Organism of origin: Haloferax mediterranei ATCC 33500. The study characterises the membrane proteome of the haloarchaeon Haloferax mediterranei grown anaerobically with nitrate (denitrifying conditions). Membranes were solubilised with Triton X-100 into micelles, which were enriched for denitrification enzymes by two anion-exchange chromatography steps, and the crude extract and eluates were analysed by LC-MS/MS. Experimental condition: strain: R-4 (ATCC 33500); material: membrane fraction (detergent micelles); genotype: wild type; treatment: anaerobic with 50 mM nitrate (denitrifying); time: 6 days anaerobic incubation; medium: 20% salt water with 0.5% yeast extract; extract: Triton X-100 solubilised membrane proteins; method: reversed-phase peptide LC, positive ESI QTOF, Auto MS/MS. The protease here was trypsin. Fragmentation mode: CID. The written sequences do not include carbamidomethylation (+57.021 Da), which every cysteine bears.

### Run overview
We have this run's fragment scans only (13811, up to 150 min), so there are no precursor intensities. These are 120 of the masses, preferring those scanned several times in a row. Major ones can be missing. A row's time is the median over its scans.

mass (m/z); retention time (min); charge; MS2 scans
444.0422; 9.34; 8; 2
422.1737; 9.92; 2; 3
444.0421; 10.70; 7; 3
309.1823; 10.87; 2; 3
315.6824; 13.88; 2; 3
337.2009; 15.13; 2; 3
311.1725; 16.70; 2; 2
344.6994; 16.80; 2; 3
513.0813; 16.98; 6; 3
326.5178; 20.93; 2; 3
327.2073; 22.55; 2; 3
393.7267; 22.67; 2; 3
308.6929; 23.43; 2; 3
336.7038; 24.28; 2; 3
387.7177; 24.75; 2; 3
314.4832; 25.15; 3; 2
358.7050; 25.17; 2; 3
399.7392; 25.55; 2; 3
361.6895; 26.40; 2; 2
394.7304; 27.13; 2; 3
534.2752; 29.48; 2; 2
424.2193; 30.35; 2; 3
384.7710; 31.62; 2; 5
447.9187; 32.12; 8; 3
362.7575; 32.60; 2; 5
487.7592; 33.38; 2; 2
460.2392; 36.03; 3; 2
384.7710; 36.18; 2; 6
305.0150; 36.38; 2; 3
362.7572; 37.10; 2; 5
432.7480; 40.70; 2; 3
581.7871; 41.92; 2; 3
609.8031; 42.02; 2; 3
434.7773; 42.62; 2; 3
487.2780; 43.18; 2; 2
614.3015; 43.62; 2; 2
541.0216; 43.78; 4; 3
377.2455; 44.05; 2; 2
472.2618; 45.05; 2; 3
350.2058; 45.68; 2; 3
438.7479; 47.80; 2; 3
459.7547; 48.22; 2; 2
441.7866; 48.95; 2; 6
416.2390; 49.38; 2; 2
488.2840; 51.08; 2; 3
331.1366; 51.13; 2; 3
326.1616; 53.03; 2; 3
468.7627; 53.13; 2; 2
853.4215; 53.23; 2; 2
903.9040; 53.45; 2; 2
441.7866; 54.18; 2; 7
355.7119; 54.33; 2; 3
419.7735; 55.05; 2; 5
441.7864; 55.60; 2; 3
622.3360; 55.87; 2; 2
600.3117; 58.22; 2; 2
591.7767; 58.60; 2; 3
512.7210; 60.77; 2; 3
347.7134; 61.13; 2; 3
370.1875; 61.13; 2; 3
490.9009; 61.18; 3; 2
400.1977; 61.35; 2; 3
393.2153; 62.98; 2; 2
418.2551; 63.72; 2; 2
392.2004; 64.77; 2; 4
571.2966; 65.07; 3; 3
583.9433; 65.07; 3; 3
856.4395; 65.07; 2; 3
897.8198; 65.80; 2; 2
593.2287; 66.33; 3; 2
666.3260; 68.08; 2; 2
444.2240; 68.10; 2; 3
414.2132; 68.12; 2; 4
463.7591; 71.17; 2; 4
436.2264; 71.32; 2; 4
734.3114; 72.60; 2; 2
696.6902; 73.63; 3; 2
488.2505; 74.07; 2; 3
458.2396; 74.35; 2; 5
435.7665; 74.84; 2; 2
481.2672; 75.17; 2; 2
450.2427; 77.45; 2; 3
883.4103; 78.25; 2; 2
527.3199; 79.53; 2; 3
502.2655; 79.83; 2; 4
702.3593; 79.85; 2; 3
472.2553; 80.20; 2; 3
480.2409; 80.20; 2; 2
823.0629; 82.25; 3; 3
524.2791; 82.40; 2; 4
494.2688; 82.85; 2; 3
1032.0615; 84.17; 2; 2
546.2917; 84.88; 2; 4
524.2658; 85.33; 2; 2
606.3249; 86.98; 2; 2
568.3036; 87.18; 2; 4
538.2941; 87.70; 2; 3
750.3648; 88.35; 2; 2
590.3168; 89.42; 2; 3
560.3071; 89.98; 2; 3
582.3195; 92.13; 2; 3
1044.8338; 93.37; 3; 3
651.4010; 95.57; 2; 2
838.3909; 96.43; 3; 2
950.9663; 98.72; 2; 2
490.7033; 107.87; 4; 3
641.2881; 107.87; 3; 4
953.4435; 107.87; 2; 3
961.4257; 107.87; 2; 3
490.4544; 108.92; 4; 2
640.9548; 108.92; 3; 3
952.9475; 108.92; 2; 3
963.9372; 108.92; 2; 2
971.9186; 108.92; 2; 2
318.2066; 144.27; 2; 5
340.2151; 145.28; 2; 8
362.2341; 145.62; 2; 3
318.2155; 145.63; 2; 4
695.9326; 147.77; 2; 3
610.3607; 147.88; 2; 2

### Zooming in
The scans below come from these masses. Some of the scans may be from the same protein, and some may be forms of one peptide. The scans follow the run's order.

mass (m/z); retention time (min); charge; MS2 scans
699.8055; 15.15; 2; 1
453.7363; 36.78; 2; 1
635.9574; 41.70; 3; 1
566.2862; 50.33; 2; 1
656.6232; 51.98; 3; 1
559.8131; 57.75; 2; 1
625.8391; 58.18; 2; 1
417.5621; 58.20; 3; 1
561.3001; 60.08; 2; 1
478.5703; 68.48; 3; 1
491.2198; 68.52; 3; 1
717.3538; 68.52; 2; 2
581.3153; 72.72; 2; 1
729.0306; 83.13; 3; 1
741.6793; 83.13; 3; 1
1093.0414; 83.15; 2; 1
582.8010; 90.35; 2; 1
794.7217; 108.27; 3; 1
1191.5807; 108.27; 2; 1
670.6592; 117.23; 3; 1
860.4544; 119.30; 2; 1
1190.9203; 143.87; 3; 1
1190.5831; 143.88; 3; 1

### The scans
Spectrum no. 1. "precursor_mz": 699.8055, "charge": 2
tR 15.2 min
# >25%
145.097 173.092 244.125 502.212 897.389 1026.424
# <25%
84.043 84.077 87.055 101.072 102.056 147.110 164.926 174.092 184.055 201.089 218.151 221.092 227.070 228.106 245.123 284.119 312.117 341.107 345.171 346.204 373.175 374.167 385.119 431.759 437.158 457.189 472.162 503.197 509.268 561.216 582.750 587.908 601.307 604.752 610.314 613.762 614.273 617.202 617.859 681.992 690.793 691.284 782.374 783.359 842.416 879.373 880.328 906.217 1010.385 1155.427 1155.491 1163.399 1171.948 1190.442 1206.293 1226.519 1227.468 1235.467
Hits:
1. TAAEEDGDTYGAAK [0.99]
From: Cytochrome Fbr (hcpG, I3R3Y9)
What each peak is: 84.04 E-H2O immonium; 102.06 E immonium; 145.10 a(2); 147.11 y(1); 173.09 b(2); 218.15 y(2); 221.09 internal-YG; 244.13 b(3); 346.20 y(4); 373.18 b(4); 502.21 b(5); 509.27 y(5); 604.75 y(12)-H2O^2+; 610.31 y(6); 613.76 y(12)^2+; 690.79 precursor-H2O^2+; 691.28 precursor-NH3^2+; 782.37 y(8); 879.37 y(9)-H2O; 897.39 y(9); 1026.42 y(10); 1155.49 y(11); 1226.52 y(12)

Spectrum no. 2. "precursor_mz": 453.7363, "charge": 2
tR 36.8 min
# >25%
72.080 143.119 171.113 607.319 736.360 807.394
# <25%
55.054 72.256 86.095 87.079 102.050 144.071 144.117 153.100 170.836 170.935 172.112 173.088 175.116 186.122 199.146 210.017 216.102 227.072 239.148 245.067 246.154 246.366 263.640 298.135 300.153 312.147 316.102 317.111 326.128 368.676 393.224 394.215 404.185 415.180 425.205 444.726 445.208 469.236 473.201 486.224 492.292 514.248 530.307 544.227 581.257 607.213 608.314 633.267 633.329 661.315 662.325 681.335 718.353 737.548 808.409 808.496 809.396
Hits:
1. VAEDVFAR [0.99]
From: Cytochrome Fbr (hcpG, I3R3Y9)
What each peak is: 72.08 V immonium; 143.12 a(2); 153.10 b(2)-H2O; 171.11 b(2); 175.12 y(1); 246.15 y(2); 300.15 b(3); 368.68 y(6)^2+; 393.22 y(3); 415.18 b(4); 444.73 precursor-H2O^2+; 492.29 y(4); 514.25 b(5); 607.32 y(5); 661.32 b(6); 718.35 y(6)-H2O; 736.36 y(6); 807.39 y(7)

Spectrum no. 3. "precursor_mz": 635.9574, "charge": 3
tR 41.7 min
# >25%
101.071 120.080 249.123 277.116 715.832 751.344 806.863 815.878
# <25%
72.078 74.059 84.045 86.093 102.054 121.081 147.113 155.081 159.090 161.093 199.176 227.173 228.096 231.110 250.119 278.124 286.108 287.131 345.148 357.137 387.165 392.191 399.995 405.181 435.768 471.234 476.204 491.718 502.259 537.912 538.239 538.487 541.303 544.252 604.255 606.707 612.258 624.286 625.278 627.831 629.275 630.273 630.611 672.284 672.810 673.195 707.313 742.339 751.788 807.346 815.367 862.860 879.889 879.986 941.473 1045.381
Hits:
1. FEQASSEWGTHEQLEK [0.90]
From: Cytochrome Fbr (hcpG, I3R3Y9)
What each peak is: 74.06 y(1)^2+; 84.05 E-H2O immonium; 86.09 L/I immonium; 101.07 Q immonium; 102.05 E immonium; 120.08 F immonium; 147.11 y(1); 159.09 W immonium; 249.12 a(2); 277.12 b(2); 287.13 internal-QAS; 387.17 b(3)-H2O; 405.18 b(3); 471.23 y(8)^2+; 476.20 b(4); 630.27 precursor-NH3^3+; 630.61 precursor-NH3^3+ iso1; 707.31 y(12)-NH3^2+; 715.83 y(12)^2+; 742.34 y(13)-H2O^2+; 751.34 y(13)^2+; 806.86 b(14)-H2O^2+; 807.35 b(14)-NH3^2+; 815.37 y(14)^2+; 879.89 y(15)^2+; 941.47 y(8)

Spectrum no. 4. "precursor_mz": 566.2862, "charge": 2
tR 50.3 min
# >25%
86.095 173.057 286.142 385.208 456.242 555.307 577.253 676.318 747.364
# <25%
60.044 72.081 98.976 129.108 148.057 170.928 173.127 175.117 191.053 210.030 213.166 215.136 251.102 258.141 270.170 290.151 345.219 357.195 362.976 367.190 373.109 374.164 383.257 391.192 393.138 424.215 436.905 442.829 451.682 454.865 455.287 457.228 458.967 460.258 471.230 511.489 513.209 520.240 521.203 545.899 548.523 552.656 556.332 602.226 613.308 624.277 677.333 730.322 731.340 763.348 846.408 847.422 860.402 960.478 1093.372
Hits:
1. (+43.01)-ELVAVGETDR [0.90]
From: Cytochrome Fbr (hcpG, I3R3Y9)
What each peak is: 72.08 V immonium; 86.10 L/I immonium; 173.06 b(1); 175.12 y(1); 258.14 a(2); 286.14 b(2); 290.15 y(2); 367.19 b(3)-H2O; 374.16 y(3)-NH3; 385.21 b(3); 391.19 y(3); 456.24 b(4); 520.24 y(4); 555.31 b(5); 577.25 y(5); 676.32 y(6); 747.36 y(7)

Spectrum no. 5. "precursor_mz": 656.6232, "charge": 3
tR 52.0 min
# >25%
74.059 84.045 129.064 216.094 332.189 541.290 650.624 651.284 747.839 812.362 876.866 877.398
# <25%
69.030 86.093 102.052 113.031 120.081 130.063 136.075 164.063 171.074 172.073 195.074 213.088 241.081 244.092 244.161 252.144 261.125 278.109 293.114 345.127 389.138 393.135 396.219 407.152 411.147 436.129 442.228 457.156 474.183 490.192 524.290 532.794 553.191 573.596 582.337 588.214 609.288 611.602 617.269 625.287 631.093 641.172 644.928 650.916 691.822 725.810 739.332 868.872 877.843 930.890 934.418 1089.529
Hits:
1. TNEENYETFEEHLGGAK [0.90]
From: Cytochrome Fbr (hcpG, I3R3Y9)
What each peak is: 74.06 y(1)^2+; 84.05 E-H2O immonium; 86.09 L/I immonium; 120.08 F immonium; 136.08 Y immonium; 216.09 b(2); 332.19 y(4); 407.15 internal-ENY; 457.16 b(4)-NH3; 474.18 b(4); 582.34 y(6); 588.21 b(5); 609.29 y(11)^2+; 650.62 precursor-H2O^3+; 739.33 y(13)-NH3^2+; 747.84 y(13)^2+; 812.36 y(14)^2+; 876.87 y(15)^2+

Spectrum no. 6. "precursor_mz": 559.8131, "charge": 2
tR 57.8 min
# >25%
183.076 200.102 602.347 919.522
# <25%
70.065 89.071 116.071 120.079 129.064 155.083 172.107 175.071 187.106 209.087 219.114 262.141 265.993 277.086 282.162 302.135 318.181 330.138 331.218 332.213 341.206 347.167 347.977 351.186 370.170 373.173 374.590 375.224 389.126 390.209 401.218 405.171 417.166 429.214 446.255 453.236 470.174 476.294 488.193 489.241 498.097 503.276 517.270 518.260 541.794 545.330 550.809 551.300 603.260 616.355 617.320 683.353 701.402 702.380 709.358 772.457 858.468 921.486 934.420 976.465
Hits:
1. AQFAVVGAIDK [0.99]
From: Cytochrome Fbr (hcpG, I3R3Y9)
What each peak is: 120.08 F immonium; 129.06 internal-GA; 172.11 a(2); 183.08 b(2)-NH3; 200.10 b(2); 219.11 internal-FA; 262.14 y(2); 318.18 internal-FAV; 347.17 b(3); 375.22 y(3); 446.26 y(4); 503.28 y(5); 517.27 b(5); 550.81 precursor-H2O^2+; 551.30 precursor-NH3^2+; 602.35 y(6); 616.36 b(6); 772.46 y(8); 919.52 y(9)

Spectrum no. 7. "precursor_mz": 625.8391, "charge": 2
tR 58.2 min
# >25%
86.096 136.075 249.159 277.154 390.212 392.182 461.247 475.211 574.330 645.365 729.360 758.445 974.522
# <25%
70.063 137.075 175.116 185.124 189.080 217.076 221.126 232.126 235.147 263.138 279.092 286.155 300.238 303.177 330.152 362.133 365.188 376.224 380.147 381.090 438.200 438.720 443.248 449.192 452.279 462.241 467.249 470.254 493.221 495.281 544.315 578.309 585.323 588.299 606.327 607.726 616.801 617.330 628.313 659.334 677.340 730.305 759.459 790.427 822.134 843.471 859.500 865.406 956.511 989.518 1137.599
Hits:
1. LYDTIALASAGR [0.99]
From: Cytochrome Fbr (hcpG, I3R3Y9)
What each peak is: 86.10 L/I immonium; 136.08 Y immonium; 175.12 y(1); 249.16 a(2); 277.15 b(2); 286.16 y(3)-NH3; 303.18 y(3); 362.13 internal-YDT-H2O; 380.15 internal-YDT; 390.21 y(4); 392.18 b(3); 461.25 y(5); 475.21 b(4)-H2O; 493.22 b(4); 574.33 y(6); 588.30 b(5)-H2O; 617.33 precursor-NH3^2+; 645.37 y(7); 659.33 b(6)-H2O; 677.34 b(6); 758.45 y(8); 790.43 b(7); 843.47 b(8)-H2O; 859.50 y(9); 956.51 y(10)-H2O; 974.52 y(10); 1137.60 y(11)

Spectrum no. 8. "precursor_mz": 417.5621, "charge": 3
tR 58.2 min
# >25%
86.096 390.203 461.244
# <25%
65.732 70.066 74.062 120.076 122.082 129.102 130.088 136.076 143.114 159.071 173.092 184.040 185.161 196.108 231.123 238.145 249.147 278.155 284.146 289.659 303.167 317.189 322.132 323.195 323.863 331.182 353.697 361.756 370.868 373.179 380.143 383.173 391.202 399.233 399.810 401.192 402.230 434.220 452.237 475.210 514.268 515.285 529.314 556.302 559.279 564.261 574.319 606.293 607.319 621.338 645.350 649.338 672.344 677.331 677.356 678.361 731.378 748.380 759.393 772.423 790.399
Same neutral mass as scan 7, at another charge and at about the same time. The peaks in common include that scan's b(6), y(4), y(5), y(6) and y(7).
Hits:
1. LYDTIALASAGR [0.90]
From: Cytochrome Fbr (hcpG, I3R3Y9)
What each peak is: 86.10 L/I immonium; 136.08 Y immonium; 231.12 y(5)^2+; 373.18 y(4)-NH3; 390.20 y(4); 461.24 y(5); 475.21 b(4)-H2O; 556.30 y(6)-H2O; 574.32 y(6); 606.29 b(5); 645.35 y(7); 677.36 b(6); 772.42 b(7)-H2O

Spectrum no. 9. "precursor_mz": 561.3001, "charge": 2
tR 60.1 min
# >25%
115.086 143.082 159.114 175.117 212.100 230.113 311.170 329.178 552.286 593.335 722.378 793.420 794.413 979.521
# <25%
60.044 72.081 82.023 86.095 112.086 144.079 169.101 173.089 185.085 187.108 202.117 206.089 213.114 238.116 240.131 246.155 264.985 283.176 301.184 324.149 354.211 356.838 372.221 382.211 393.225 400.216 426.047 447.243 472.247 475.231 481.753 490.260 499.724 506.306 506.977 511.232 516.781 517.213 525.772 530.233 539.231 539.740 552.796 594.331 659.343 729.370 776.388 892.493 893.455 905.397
Hits:
1. AASVAESLFAR [0.99]
From: Cytochrome Fbr (hcpG, I3R3Y9)
What each peak is: 60.04 S immonium; 72.08 V immonium; 86.10 L/I immonium; 112.09 R-NH3 immonium; 115.09 a(2); 143.08 b(2); 159.11 internal-SV-CO; 175.12 y(1); 187.11 internal-SV; 202.12 a(3); 212.10 b(3)-H2O; 230.11 b(3); 246.16 y(2); 301.18 a(4); 311.17 b(4)-H2O; 329.18 b(4); 372.22 a(5); 382.21 b(5)-H2O; 393.23 y(3); 400.22 b(5); 481.75 y(9)-NH3^2+; 490.26 y(9)^2+; 506.31 y(4); 516.78 y(10)-H2O^2+; 525.77 y(10)^2+; 552.29 precursor-H2O^2+; 552.80 precursor-NH3^2+; 593.34 y(5); 722.38 y(6); 729.37 b(8); 776.39 y(7)-NH3; 793.42 y(7); 892.49 y(8); 979.52 y(9)

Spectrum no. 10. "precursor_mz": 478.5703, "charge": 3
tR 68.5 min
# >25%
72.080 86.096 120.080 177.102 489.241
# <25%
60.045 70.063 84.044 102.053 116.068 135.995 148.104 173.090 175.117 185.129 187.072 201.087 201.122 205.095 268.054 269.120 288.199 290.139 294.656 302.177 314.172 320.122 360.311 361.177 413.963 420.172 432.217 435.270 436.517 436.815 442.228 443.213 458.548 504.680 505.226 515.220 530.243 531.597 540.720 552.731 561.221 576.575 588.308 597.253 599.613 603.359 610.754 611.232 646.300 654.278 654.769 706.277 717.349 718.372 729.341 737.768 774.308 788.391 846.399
Hits:
1. GFDAAALAEVGAADR [0.99]
From: Cytochrome Fbr (hcpG, I3R3Y9)
What each peak is: 72.08 V immonium; 84.04 E-H2O immonium; 86.10 L/I immonium; 102.05 E immonium; 120.08 F immonium; 173.09 internal-AE-CO; 175.12 y(1); 177.10 a(2); 201.09 internal-AE; 205.10 b(2); 290.14 y(2); 294.66 y(6)^2+; 320.12 b(3); 361.18 y(3); 432.22 y(4); 442.23 y(9)-H2O^2+; 489.24 y(5); 515.22 b(6)-H2O; 588.31 y(6); 717.35 b(8); 788.39 y(8); 846.40 b(9)

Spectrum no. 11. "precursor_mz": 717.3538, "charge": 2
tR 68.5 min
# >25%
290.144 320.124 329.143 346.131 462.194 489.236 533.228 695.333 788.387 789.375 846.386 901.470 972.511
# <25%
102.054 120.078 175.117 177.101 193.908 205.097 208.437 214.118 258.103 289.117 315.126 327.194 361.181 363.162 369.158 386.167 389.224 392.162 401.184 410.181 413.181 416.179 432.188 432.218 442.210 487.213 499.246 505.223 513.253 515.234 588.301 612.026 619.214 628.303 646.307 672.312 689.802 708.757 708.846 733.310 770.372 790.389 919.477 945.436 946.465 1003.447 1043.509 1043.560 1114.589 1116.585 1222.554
Same neutral mass as scan 10, in a different charge state and at about the same time. Shared peaks include scan 10's b(9), y(1), y(2), y(3), y(4), y(5), y(6) and y(8).
Hits:
1. GFDAAALAEVGAADR [0.99]
From: Cytochrome Fbr (hcpG, I3R3Y9)
What each peak is: 102.05 E immonium; 120.08 F immonium; 175.12 y(1); 177.10 a(2); 205.10 b(2); 214.12 internal-AAA; 290.14 y(2); 315.13 internal-GAAD; 320.12 b(3); 329.14 internal-DAAA; 361.18 y(3); 432.22 y(4); 462.19 b(5); 489.24 y(5); 515.23 b(6)-H2O; 533.23 b(6); 588.30 y(6); 628.30 b(7)-H2O; 646.31 b(7); 708.85 precursor-NH3^2+; 770.37 y(8)-H2O; 788.39 y(8); 846.39 b(9); 901.47 y(9); 972.51 y(10); 1043.56 y(11); 1114.59 y(12)

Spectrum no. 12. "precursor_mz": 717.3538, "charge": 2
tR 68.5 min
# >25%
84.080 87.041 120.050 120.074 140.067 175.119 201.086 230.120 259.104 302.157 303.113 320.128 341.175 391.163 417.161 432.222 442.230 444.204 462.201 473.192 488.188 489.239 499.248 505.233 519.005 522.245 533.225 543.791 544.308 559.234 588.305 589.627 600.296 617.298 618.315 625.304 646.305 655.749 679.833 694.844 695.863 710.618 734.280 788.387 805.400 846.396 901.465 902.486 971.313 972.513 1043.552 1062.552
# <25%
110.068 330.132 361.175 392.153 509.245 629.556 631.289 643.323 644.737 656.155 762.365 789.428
The same precursor as scan 11 and at about the same time. Recurring here: scan 11's y(1), y(4), y(5), y(6), y(8), y(9), y(10) and y(11).
Hits:
1. GFDAAALAEVGAADR [0.99]
From: Cytochrome Fbr (hcpG, I3R3Y9)
What each peak is: 175.12 y(1); 320.13 b(3); 391.16 b(4); 432.22 y(4); 442.23 y(9)-H2O^2+; 462.20 b(5); 489.24 y(5); 588.31 y(6); 679.83 y(14)-H2O^2+; 788.39 y(8); 846.40 b(9); 901.47 y(9); 972.51 y(10); 1043.55 y(11)

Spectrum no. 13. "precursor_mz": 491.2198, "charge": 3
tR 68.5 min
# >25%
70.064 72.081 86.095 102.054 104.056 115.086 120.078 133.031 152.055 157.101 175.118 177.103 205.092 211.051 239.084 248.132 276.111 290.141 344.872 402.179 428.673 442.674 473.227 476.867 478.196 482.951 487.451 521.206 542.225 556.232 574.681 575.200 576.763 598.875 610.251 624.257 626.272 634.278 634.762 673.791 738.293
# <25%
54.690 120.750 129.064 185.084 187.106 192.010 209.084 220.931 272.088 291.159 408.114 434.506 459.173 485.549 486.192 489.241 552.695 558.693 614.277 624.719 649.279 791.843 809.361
Hits:
1. GFDAAALAEVGAADR with a calcium ion in place of two protons (+37.947 Da) (unlocalised) [0.35]
From: Cytochrome Fbr (hcpG, I3R3Y9), if the peptide is right
What each peak is: 72.08 V immonium; 86.10 L/I immonium; 120.08 F immonium; 175.12 y(1); 177.10 a(2); 205.09 b(2); 290.14 y(2); 485.55 precursor-NH3^3+; 489.24 y(5); 576.76 y(12)^2+; 634.28 y(13)^2+

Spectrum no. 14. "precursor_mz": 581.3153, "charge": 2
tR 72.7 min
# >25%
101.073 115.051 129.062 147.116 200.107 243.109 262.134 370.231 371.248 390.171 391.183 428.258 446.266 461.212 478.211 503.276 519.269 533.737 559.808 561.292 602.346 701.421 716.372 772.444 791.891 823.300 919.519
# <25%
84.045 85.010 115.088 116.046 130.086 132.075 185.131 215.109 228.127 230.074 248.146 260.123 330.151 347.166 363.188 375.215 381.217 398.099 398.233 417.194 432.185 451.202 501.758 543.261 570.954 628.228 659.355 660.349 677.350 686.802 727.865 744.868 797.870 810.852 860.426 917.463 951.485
Against scan 6, this peptide measures about 43.00 Da heavier. Shared peaks include that scan's y(4), y(5), y(6), y(8) and y(9). Shifted by that mass: scan 6's b(2) to 243.11, b(3) to 390.17, b(6) to 659.36.
Hits:
1. (+43.01)-AQFAVVGAIDK [0.90]
From: Cytochrome Fbr (hcpG, I3R3Y9)
What each peak is: 84.05 Q-NH3 immonium; 115.05 b(1); 130.09 y(1)-NH3; 243.11 b(2); 390.17 b(3); 428.26 y(4)-H2O; 446.27 y(4); 461.21 b(4); 503.28 y(5); 543.26 b(5)-NH3; 602.35 y(6); 659.36 b(6); 701.42 y(7); 716.37 b(7); 772.44 y(8); 919.52 y(9)

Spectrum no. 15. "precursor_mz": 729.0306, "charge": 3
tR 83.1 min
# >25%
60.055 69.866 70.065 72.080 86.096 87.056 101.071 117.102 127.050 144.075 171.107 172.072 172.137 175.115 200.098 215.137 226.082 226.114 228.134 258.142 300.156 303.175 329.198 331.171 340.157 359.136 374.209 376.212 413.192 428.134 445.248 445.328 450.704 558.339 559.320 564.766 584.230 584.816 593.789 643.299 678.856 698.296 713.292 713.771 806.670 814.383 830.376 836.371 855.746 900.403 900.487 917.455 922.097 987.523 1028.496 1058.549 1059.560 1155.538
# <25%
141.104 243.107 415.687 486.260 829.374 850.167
Hits:
1. GNADSGVDLAVQASDNLLAAQR [0.99]
From: Cytochrome Fbr (hcpG, I3R3Y9)
What each peak is: 72.08 V immonium; 86.10 L/I immonium; 87.06 N immonium; 101.07 Q immonium; 144.08 a(2); 172.07 b(2); 175.12 y(1); 226.08 b(3)-NH3; 243.11 b(3); 300.16 internal-DLA; 303.18 y(2); 374.21 y(3); 428.13 b(5)-NH3; 445.25 y(4); 558.34 y(5); 584.23 b(7)-NH3; 584.82 y(11)-H2O^2+; 678.86 y(13)^2+; 829.37 b(9); 830.38 b(9) iso1; 900.40 b(10); 900.49 y(8); 987.52 y(9); 1058.55 y(10); 1059.56 y(10) iso1

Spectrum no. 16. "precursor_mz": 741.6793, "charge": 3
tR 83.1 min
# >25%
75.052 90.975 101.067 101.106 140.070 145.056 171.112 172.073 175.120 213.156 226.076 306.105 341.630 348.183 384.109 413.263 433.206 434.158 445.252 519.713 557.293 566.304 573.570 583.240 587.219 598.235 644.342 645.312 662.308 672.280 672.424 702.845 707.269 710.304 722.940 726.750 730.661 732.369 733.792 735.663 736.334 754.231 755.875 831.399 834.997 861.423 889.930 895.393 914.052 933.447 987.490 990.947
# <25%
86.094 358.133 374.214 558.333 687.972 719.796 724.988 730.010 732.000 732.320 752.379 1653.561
Hits:
1. GNADSGVDLAVQASDNLLAAQR with a calcium ion in place of two protons (+37.947 Da) (unlocalised) [0.40]
From: Cytochrome Fbr (hcpG, I3R3Y9), if the peptide is right
What each peak is: 86.09 L/I immonium; 172.07 b(2); 175.12 y(1); 358.13 b(4); 374.21 y(3); 445.25 y(4); 558.33 y(5); 583.24 b(7)-H2O; 754.23 b(8); 861.42 y(16)^2+; 889.93 y(17)^2+; 933.45 y(18)^2+

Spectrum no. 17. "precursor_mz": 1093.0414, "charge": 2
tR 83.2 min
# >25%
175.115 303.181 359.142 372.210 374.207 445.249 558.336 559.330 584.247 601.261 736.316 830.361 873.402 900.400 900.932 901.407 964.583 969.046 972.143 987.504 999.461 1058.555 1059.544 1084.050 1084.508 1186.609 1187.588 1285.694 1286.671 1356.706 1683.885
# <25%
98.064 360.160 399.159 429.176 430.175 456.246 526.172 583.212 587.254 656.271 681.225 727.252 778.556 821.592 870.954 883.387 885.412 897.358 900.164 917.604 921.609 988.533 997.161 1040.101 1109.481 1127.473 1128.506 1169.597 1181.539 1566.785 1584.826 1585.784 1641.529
Same neutral mass as scan 15, in a different charge state and at about the same time. Shared peaks include scan 15's b(10), y(1), y(2), y(3), y(4), y(5), y(9) and y(10).
Hits:
1. GNADSGVDLAVQASDNLLAAQR [0.99]
From: Cytochrome Fbr (hcpG, I3R3Y9)
What each peak is: 175.12 y(1); 303.18 y(2); 374.21 y(3); 445.25 y(4); 456.25 internal-DNLL; 558.34 y(5); 601.26 b(7); 870.95 y(17)^2+; 883.39 b(10)-NH3; 900.40 b(10); 901.41 b(10) iso1; 987.50 y(9); 999.46 b(11); 1058.56 y(10); 1084.05 precursor-H2O^2+; 1084.51 precursor-NH3^2+; 1169.60 y(11)-NH3; 1181.54 b(13)-NH3; 1186.61 y(11); 1285.69 y(12); 1356.71 y(13); 1566.79 y(15)-H2O; 1584.83 y(15); 1683.89 y(16)

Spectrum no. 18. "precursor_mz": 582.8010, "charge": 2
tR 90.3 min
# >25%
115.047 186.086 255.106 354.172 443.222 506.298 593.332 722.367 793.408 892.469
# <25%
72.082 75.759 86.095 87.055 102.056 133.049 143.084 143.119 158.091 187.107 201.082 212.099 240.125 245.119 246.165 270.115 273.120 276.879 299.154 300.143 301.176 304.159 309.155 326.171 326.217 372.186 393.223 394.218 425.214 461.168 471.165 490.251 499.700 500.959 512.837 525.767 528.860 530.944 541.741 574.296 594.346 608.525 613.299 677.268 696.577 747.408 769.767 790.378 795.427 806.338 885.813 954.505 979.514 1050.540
Against scan 9, this peptide measures about 43.00 Da heavier. Recurring here: scan 9's y(3), y(4), y(5), y(6), y(7) and y(9). Shifted by that mass: that scan's b(2) to 186.09, b(3) to 273.12, b(4) to 372.19, b(5) to 443.22.
Hits:
1. (+43.01)-AASVAESLFAR [0.90]
From: Cytochrome Fbr (hcpG, I3R3Y9)
What each peak is: 72.08 V immonium; 86.10 L/I immonium; 87.06 a(1); 115.05 b(1); 158.09 a(2); 186.09 b(2); 187.11 internal-SV; 245.12 a(3); 255.11 b(3)-H2O; 273.12 b(3); 354.17 b(4)-H2O; 372.19 b(4); 393.22 y(3); 425.21 b(5)-H2O; 443.22 b(5); 506.30 y(4); 574.30 precursor-NH3^2+; 593.33 y(5); 722.37 y(6); 793.41 y(7); 892.47 y(8); 979.51 y(9); 1050.54 y(10)

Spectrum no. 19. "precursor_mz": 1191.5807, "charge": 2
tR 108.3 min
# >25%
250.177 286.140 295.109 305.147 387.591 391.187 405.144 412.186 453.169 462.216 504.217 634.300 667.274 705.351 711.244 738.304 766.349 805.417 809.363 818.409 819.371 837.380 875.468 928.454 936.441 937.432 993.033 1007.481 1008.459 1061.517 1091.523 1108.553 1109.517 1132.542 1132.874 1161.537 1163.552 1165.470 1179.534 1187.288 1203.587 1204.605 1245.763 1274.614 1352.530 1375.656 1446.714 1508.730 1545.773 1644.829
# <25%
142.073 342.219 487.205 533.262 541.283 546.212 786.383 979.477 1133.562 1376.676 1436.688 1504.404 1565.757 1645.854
Hits:
1. AVDSMYAVVATAAADAGLATAASER [0.99]
From: Cytochrome Fbr (hcpG, I3R3Y9)
What each peak is: 286.14 b(3); 295.11 internal-MY; 391.19 y(3); 504.22 b(5); 533.26 y(5); 634.30 y(6); 667.27 b(6); 705.35 y(7); 738.30 b(7); 819.37 b(8)-H2O; 837.38 b(8); 875.47 y(9); 936.44 b(9); 1007.48 b(10); 1061.52 y(11); 1108.55 b(11); 1132.54 y(12); 1161.54 b(12)-H2O; 1203.59 y(13); 1274.61 y(14); 1375.66 y(15); 1436.69 b(15); 1446.71 y(16); 1545.77 y(17); 1644.83 y(18)

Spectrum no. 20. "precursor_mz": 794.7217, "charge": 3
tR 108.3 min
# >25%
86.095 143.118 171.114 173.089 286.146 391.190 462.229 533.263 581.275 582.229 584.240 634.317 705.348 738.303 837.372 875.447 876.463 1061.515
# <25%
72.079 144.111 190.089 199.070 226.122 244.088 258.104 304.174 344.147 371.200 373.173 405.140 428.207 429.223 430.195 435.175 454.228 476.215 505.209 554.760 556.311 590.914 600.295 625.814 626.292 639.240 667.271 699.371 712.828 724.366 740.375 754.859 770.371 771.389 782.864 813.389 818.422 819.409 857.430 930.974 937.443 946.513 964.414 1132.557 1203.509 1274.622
Same neutral mass as scan 19, at another charge and at about the same time. Shared peaks include that scan's b(7), b(8), y(3), y(5), y(7), y(11), y(12) and y(14).
Hits:
1. AVDSMYAVVATAAADAGLATAASER [0.99]
From: Cytochrome Fbr (hcpG, I3R3Y9)
What each peak is: 72.08 V immonium; 86.10 L/I immonium; 143.12 a(2); 171.11 b(2); 173.09 internal-AT; 286.15 y(2)-H2O; 373.17 b(4); 391.19 y(3); 429.22 y(9)-H2O^2+; 462.23 y(4); 533.26 y(5); 634.32 y(6); 667.27 b(6); 705.35 y(7); 738.30 b(7); 818.42 y(8); 837.37 b(8); 857.43 y(9)-H2O; 875.45 y(9); 930.97 y(20)-H2O^2+; 946.51 y(10); 1061.52 y(11); 1132.56 y(12); 1274.62 y(14)

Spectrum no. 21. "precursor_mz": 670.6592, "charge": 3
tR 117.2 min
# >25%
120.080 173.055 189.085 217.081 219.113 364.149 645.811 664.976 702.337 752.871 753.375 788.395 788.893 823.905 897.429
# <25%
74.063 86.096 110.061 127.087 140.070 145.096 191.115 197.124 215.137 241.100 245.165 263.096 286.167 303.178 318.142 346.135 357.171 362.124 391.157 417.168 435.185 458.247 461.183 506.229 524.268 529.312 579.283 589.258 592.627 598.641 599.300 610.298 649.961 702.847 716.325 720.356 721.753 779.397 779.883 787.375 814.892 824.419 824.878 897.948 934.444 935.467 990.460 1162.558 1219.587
Hits:
1. TDFAATLAGDIFAHFEGAR [0.99]
From: Cytochrome Fbr (hcpG, I3R3Y9)
What each peak is: 86.10 L/I immonium; 120.08 F immonium; 173.06 internal-GD; 189.09 a(2); 191.12 internal-FA-CO; 215.14 internal-TL; 217.08 b(2); 219.11 internal-FA; 303.18 y(3); 346.14 b(3)-H2O; 364.15 b(3); 417.17 b(4)-H2O; 435.19 b(4); 506.23 b(5); 524.27 y(9)^2+; 579.28 y(5); 589.26 b(6)-H2O; 610.30 y(11)^2+; 645.81 y(12)^2+; 664.98 precursor-NH3^3+; 702.34 b(7)-H2O; 720.36 b(7); 752.87 y(14)^2+; 753.38 y(14)^2+ iso1; 779.40 y(15)-H2O^2+; 779.88 y(15)-NH3^2+; 787.38 y(7); 788.40 y(15)^2+; 788.89 y(15)^2+ iso1; 814.89 y(16)-H2O^2+; 823.91 y(16)^2+; 934.44 y(8); 1162.56 y(10); 1219.59 y(11)

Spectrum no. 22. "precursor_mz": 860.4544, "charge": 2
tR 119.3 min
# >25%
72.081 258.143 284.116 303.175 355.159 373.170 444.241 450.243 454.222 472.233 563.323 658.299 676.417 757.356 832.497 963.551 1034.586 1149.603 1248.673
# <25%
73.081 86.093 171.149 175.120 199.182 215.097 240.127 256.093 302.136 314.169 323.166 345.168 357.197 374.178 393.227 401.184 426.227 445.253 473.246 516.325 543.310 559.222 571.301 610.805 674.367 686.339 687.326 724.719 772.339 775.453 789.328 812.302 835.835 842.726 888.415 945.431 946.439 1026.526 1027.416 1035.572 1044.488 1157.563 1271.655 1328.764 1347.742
Hits:
1. VDSAVVDAMGVLLFGAR [0.99]
From: Cytochrome Fbr (hcpG, I3R3Y9)
What each peak is: 72.08 V immonium; 86.09 L/I immonium; 175.12 y(1); 258.14 internal-SAV; 302.14 b(3); 303.18 y(3); 314.17 internal-VVD; 355.16 b(4)-H2O; 373.17 b(4); 444.24 a(5); 450.24 y(4); 454.22 b(5)-H2O; 472.23 b(5); 543.31 a(6); 563.32 y(5); 571.30 b(6); 674.37 y(13)^2+; 676.42 y(6); 686.34 b(7); 832.50 y(8); 888.42 b(9); 945.43 b(10); 963.55 y(9); 1034.59 y(10); 1044.49 b(11); 1149.60 y(11); 1248.67 y(12); 1347.74 y(13)

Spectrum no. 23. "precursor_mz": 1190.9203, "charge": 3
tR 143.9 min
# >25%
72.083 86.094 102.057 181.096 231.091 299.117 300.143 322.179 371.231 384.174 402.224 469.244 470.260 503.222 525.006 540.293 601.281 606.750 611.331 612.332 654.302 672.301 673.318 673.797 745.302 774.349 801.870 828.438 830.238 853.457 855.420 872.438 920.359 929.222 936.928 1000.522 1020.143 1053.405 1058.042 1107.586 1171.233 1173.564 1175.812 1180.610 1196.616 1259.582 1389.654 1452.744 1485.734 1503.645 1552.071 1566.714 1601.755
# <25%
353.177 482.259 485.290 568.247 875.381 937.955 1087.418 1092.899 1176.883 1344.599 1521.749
Hits:
1. ATEDALATVDEN(+0.98)LLAGISALVGGESATM(+15.99)LEAAFFR [0.40]
From: Cytochrome Fbr (hcpG, I3R3Y9), if the peptide is right
What each peak is: 72.08 V immonium; 86.09 L/I immonium; 540.29 y(4); 601.28 b(6); 611.33 y(5); 654.30 b(7)-H2O; 853.46 y(7); 872.44 b(9); 1344.60 b(13); 1485.73 y(29)^2+; 1601.76 y(15)

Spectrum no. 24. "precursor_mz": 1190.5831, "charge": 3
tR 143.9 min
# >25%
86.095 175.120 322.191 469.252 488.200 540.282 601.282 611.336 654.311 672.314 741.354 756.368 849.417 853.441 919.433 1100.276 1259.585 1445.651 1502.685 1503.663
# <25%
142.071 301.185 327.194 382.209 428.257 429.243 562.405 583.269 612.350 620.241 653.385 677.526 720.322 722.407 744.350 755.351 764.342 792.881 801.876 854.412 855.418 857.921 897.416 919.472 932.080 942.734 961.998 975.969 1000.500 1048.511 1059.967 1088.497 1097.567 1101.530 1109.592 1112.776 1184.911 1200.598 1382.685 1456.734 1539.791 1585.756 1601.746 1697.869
Hits:
1. ATEDALATVDENLLAGISALVGGESATM(+15.99)LEAAFFR [0.90]
From: Cytochrome Fbr (hcpG, I3R3Y9)
What each peak is: 86.10 L/I immonium; 175.12 y(1); 322.19 y(2); 469.25 y(3); 488.20 b(5); 540.28 y(4); 583.27 b(6)-H2O; 601.28 b(6); 611.34 y(5); 654.31 b(7)-H2O; 672.31 b(7); 755.35 b(8)-H2O; 792.88 y(15)-NH3^2+; 849.42 y(16)-NH3^2+; 853.44 y(7); 854.41 b(9)-H2O; 857.92 y(16)^2+; 1000.50 y(8); 1048.51 y(21)-H2O^2+; 1101.53 y(9); 1184.91 precursor-NH3^3+; 1259.59 y(11); 1445.65 y(13); 1456.73 b(14); 1502.69 y(14); 1601.75 y(15); 1697.87 b(17)

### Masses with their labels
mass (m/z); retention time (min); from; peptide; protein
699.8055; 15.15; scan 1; TAAEEDGDTYGAAK; hcpG
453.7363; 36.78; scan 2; VAEDVFAR; hcpG
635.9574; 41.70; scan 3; FEQASSEWGTHEQLEK; hcpG
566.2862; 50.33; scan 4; (+43.01)-ELVAVGETDR; hcpG
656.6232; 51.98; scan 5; TNEENYETFEEHLGGAK; hcpG
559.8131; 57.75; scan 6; AQFAVVGAIDK; hcpG
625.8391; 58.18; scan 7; LYDTIALASAGR; hcpG
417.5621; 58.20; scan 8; LYDTIALASAGR; hcpG
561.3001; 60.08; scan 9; AASVAESLFAR; hcpG
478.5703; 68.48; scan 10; GFDAAALAEVGAADR; hcpG
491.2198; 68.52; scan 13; GFDAAALAEVGAADR, carrying a calcium ion in place of two protons (+37.947 Da) at an undetermined site (only a guess); hcpG, if the peptide is right
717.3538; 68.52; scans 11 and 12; GFDAAALAEVGAADR; hcpG
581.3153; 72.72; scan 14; (+43.01)-AQFAVVGAIDK; hcpG
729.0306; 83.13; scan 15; GNADSGVDLAVQASDNLLAAQR; hcpG
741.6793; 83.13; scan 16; GNADSGVDLAVQASDNLLAAQR and a calcium ion in place of two protons (+37.947 Da), position not fixed by the fragments (only a guess); hcpG, if the peptide is right
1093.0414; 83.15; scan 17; GNADSGVDLAVQASDNLLAAQR; hcpG
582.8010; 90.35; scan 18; (+43.01)-AASVAESLFAR; hcpG
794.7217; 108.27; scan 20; AVDSMYAVVATAAADAGLATAASER; hcpG
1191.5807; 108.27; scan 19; AVDSMYAVVATAAADAGLATAASER; hcpG
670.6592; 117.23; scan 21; TDFAATLAGDIFAHFEGAR; hcpG
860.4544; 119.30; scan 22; VDSAVVDAMGVLLFGAR; hcpG
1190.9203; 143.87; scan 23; ATEDALATVDEN(+0.98)LLAGISALVGGESATM(+15.99)LEAAFFR (only a guess); hcpG, if the peptide is right
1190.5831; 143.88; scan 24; ATEDALATVDENLLAGISALVGGESATM(+15.99)LEAAFFR; hcpG

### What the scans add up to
- Scans 1, 2, 3, 4, 5, 6, 7, 8, 9, 10, 11, 12, 14, 15, 17, 18, 19, 20, 21, 22 and 24: 14 peptides of Cytochrome Fbr (hcpG, I3R3Y9). These scans cover residues 71-82, 89-129, 135-156, 159-175, 315-333, 367-401, 409-429, 508-522, 565-578, 584-608 and 667-677 of its 818 residues. Scans 13, 16 and 23 may belong here too.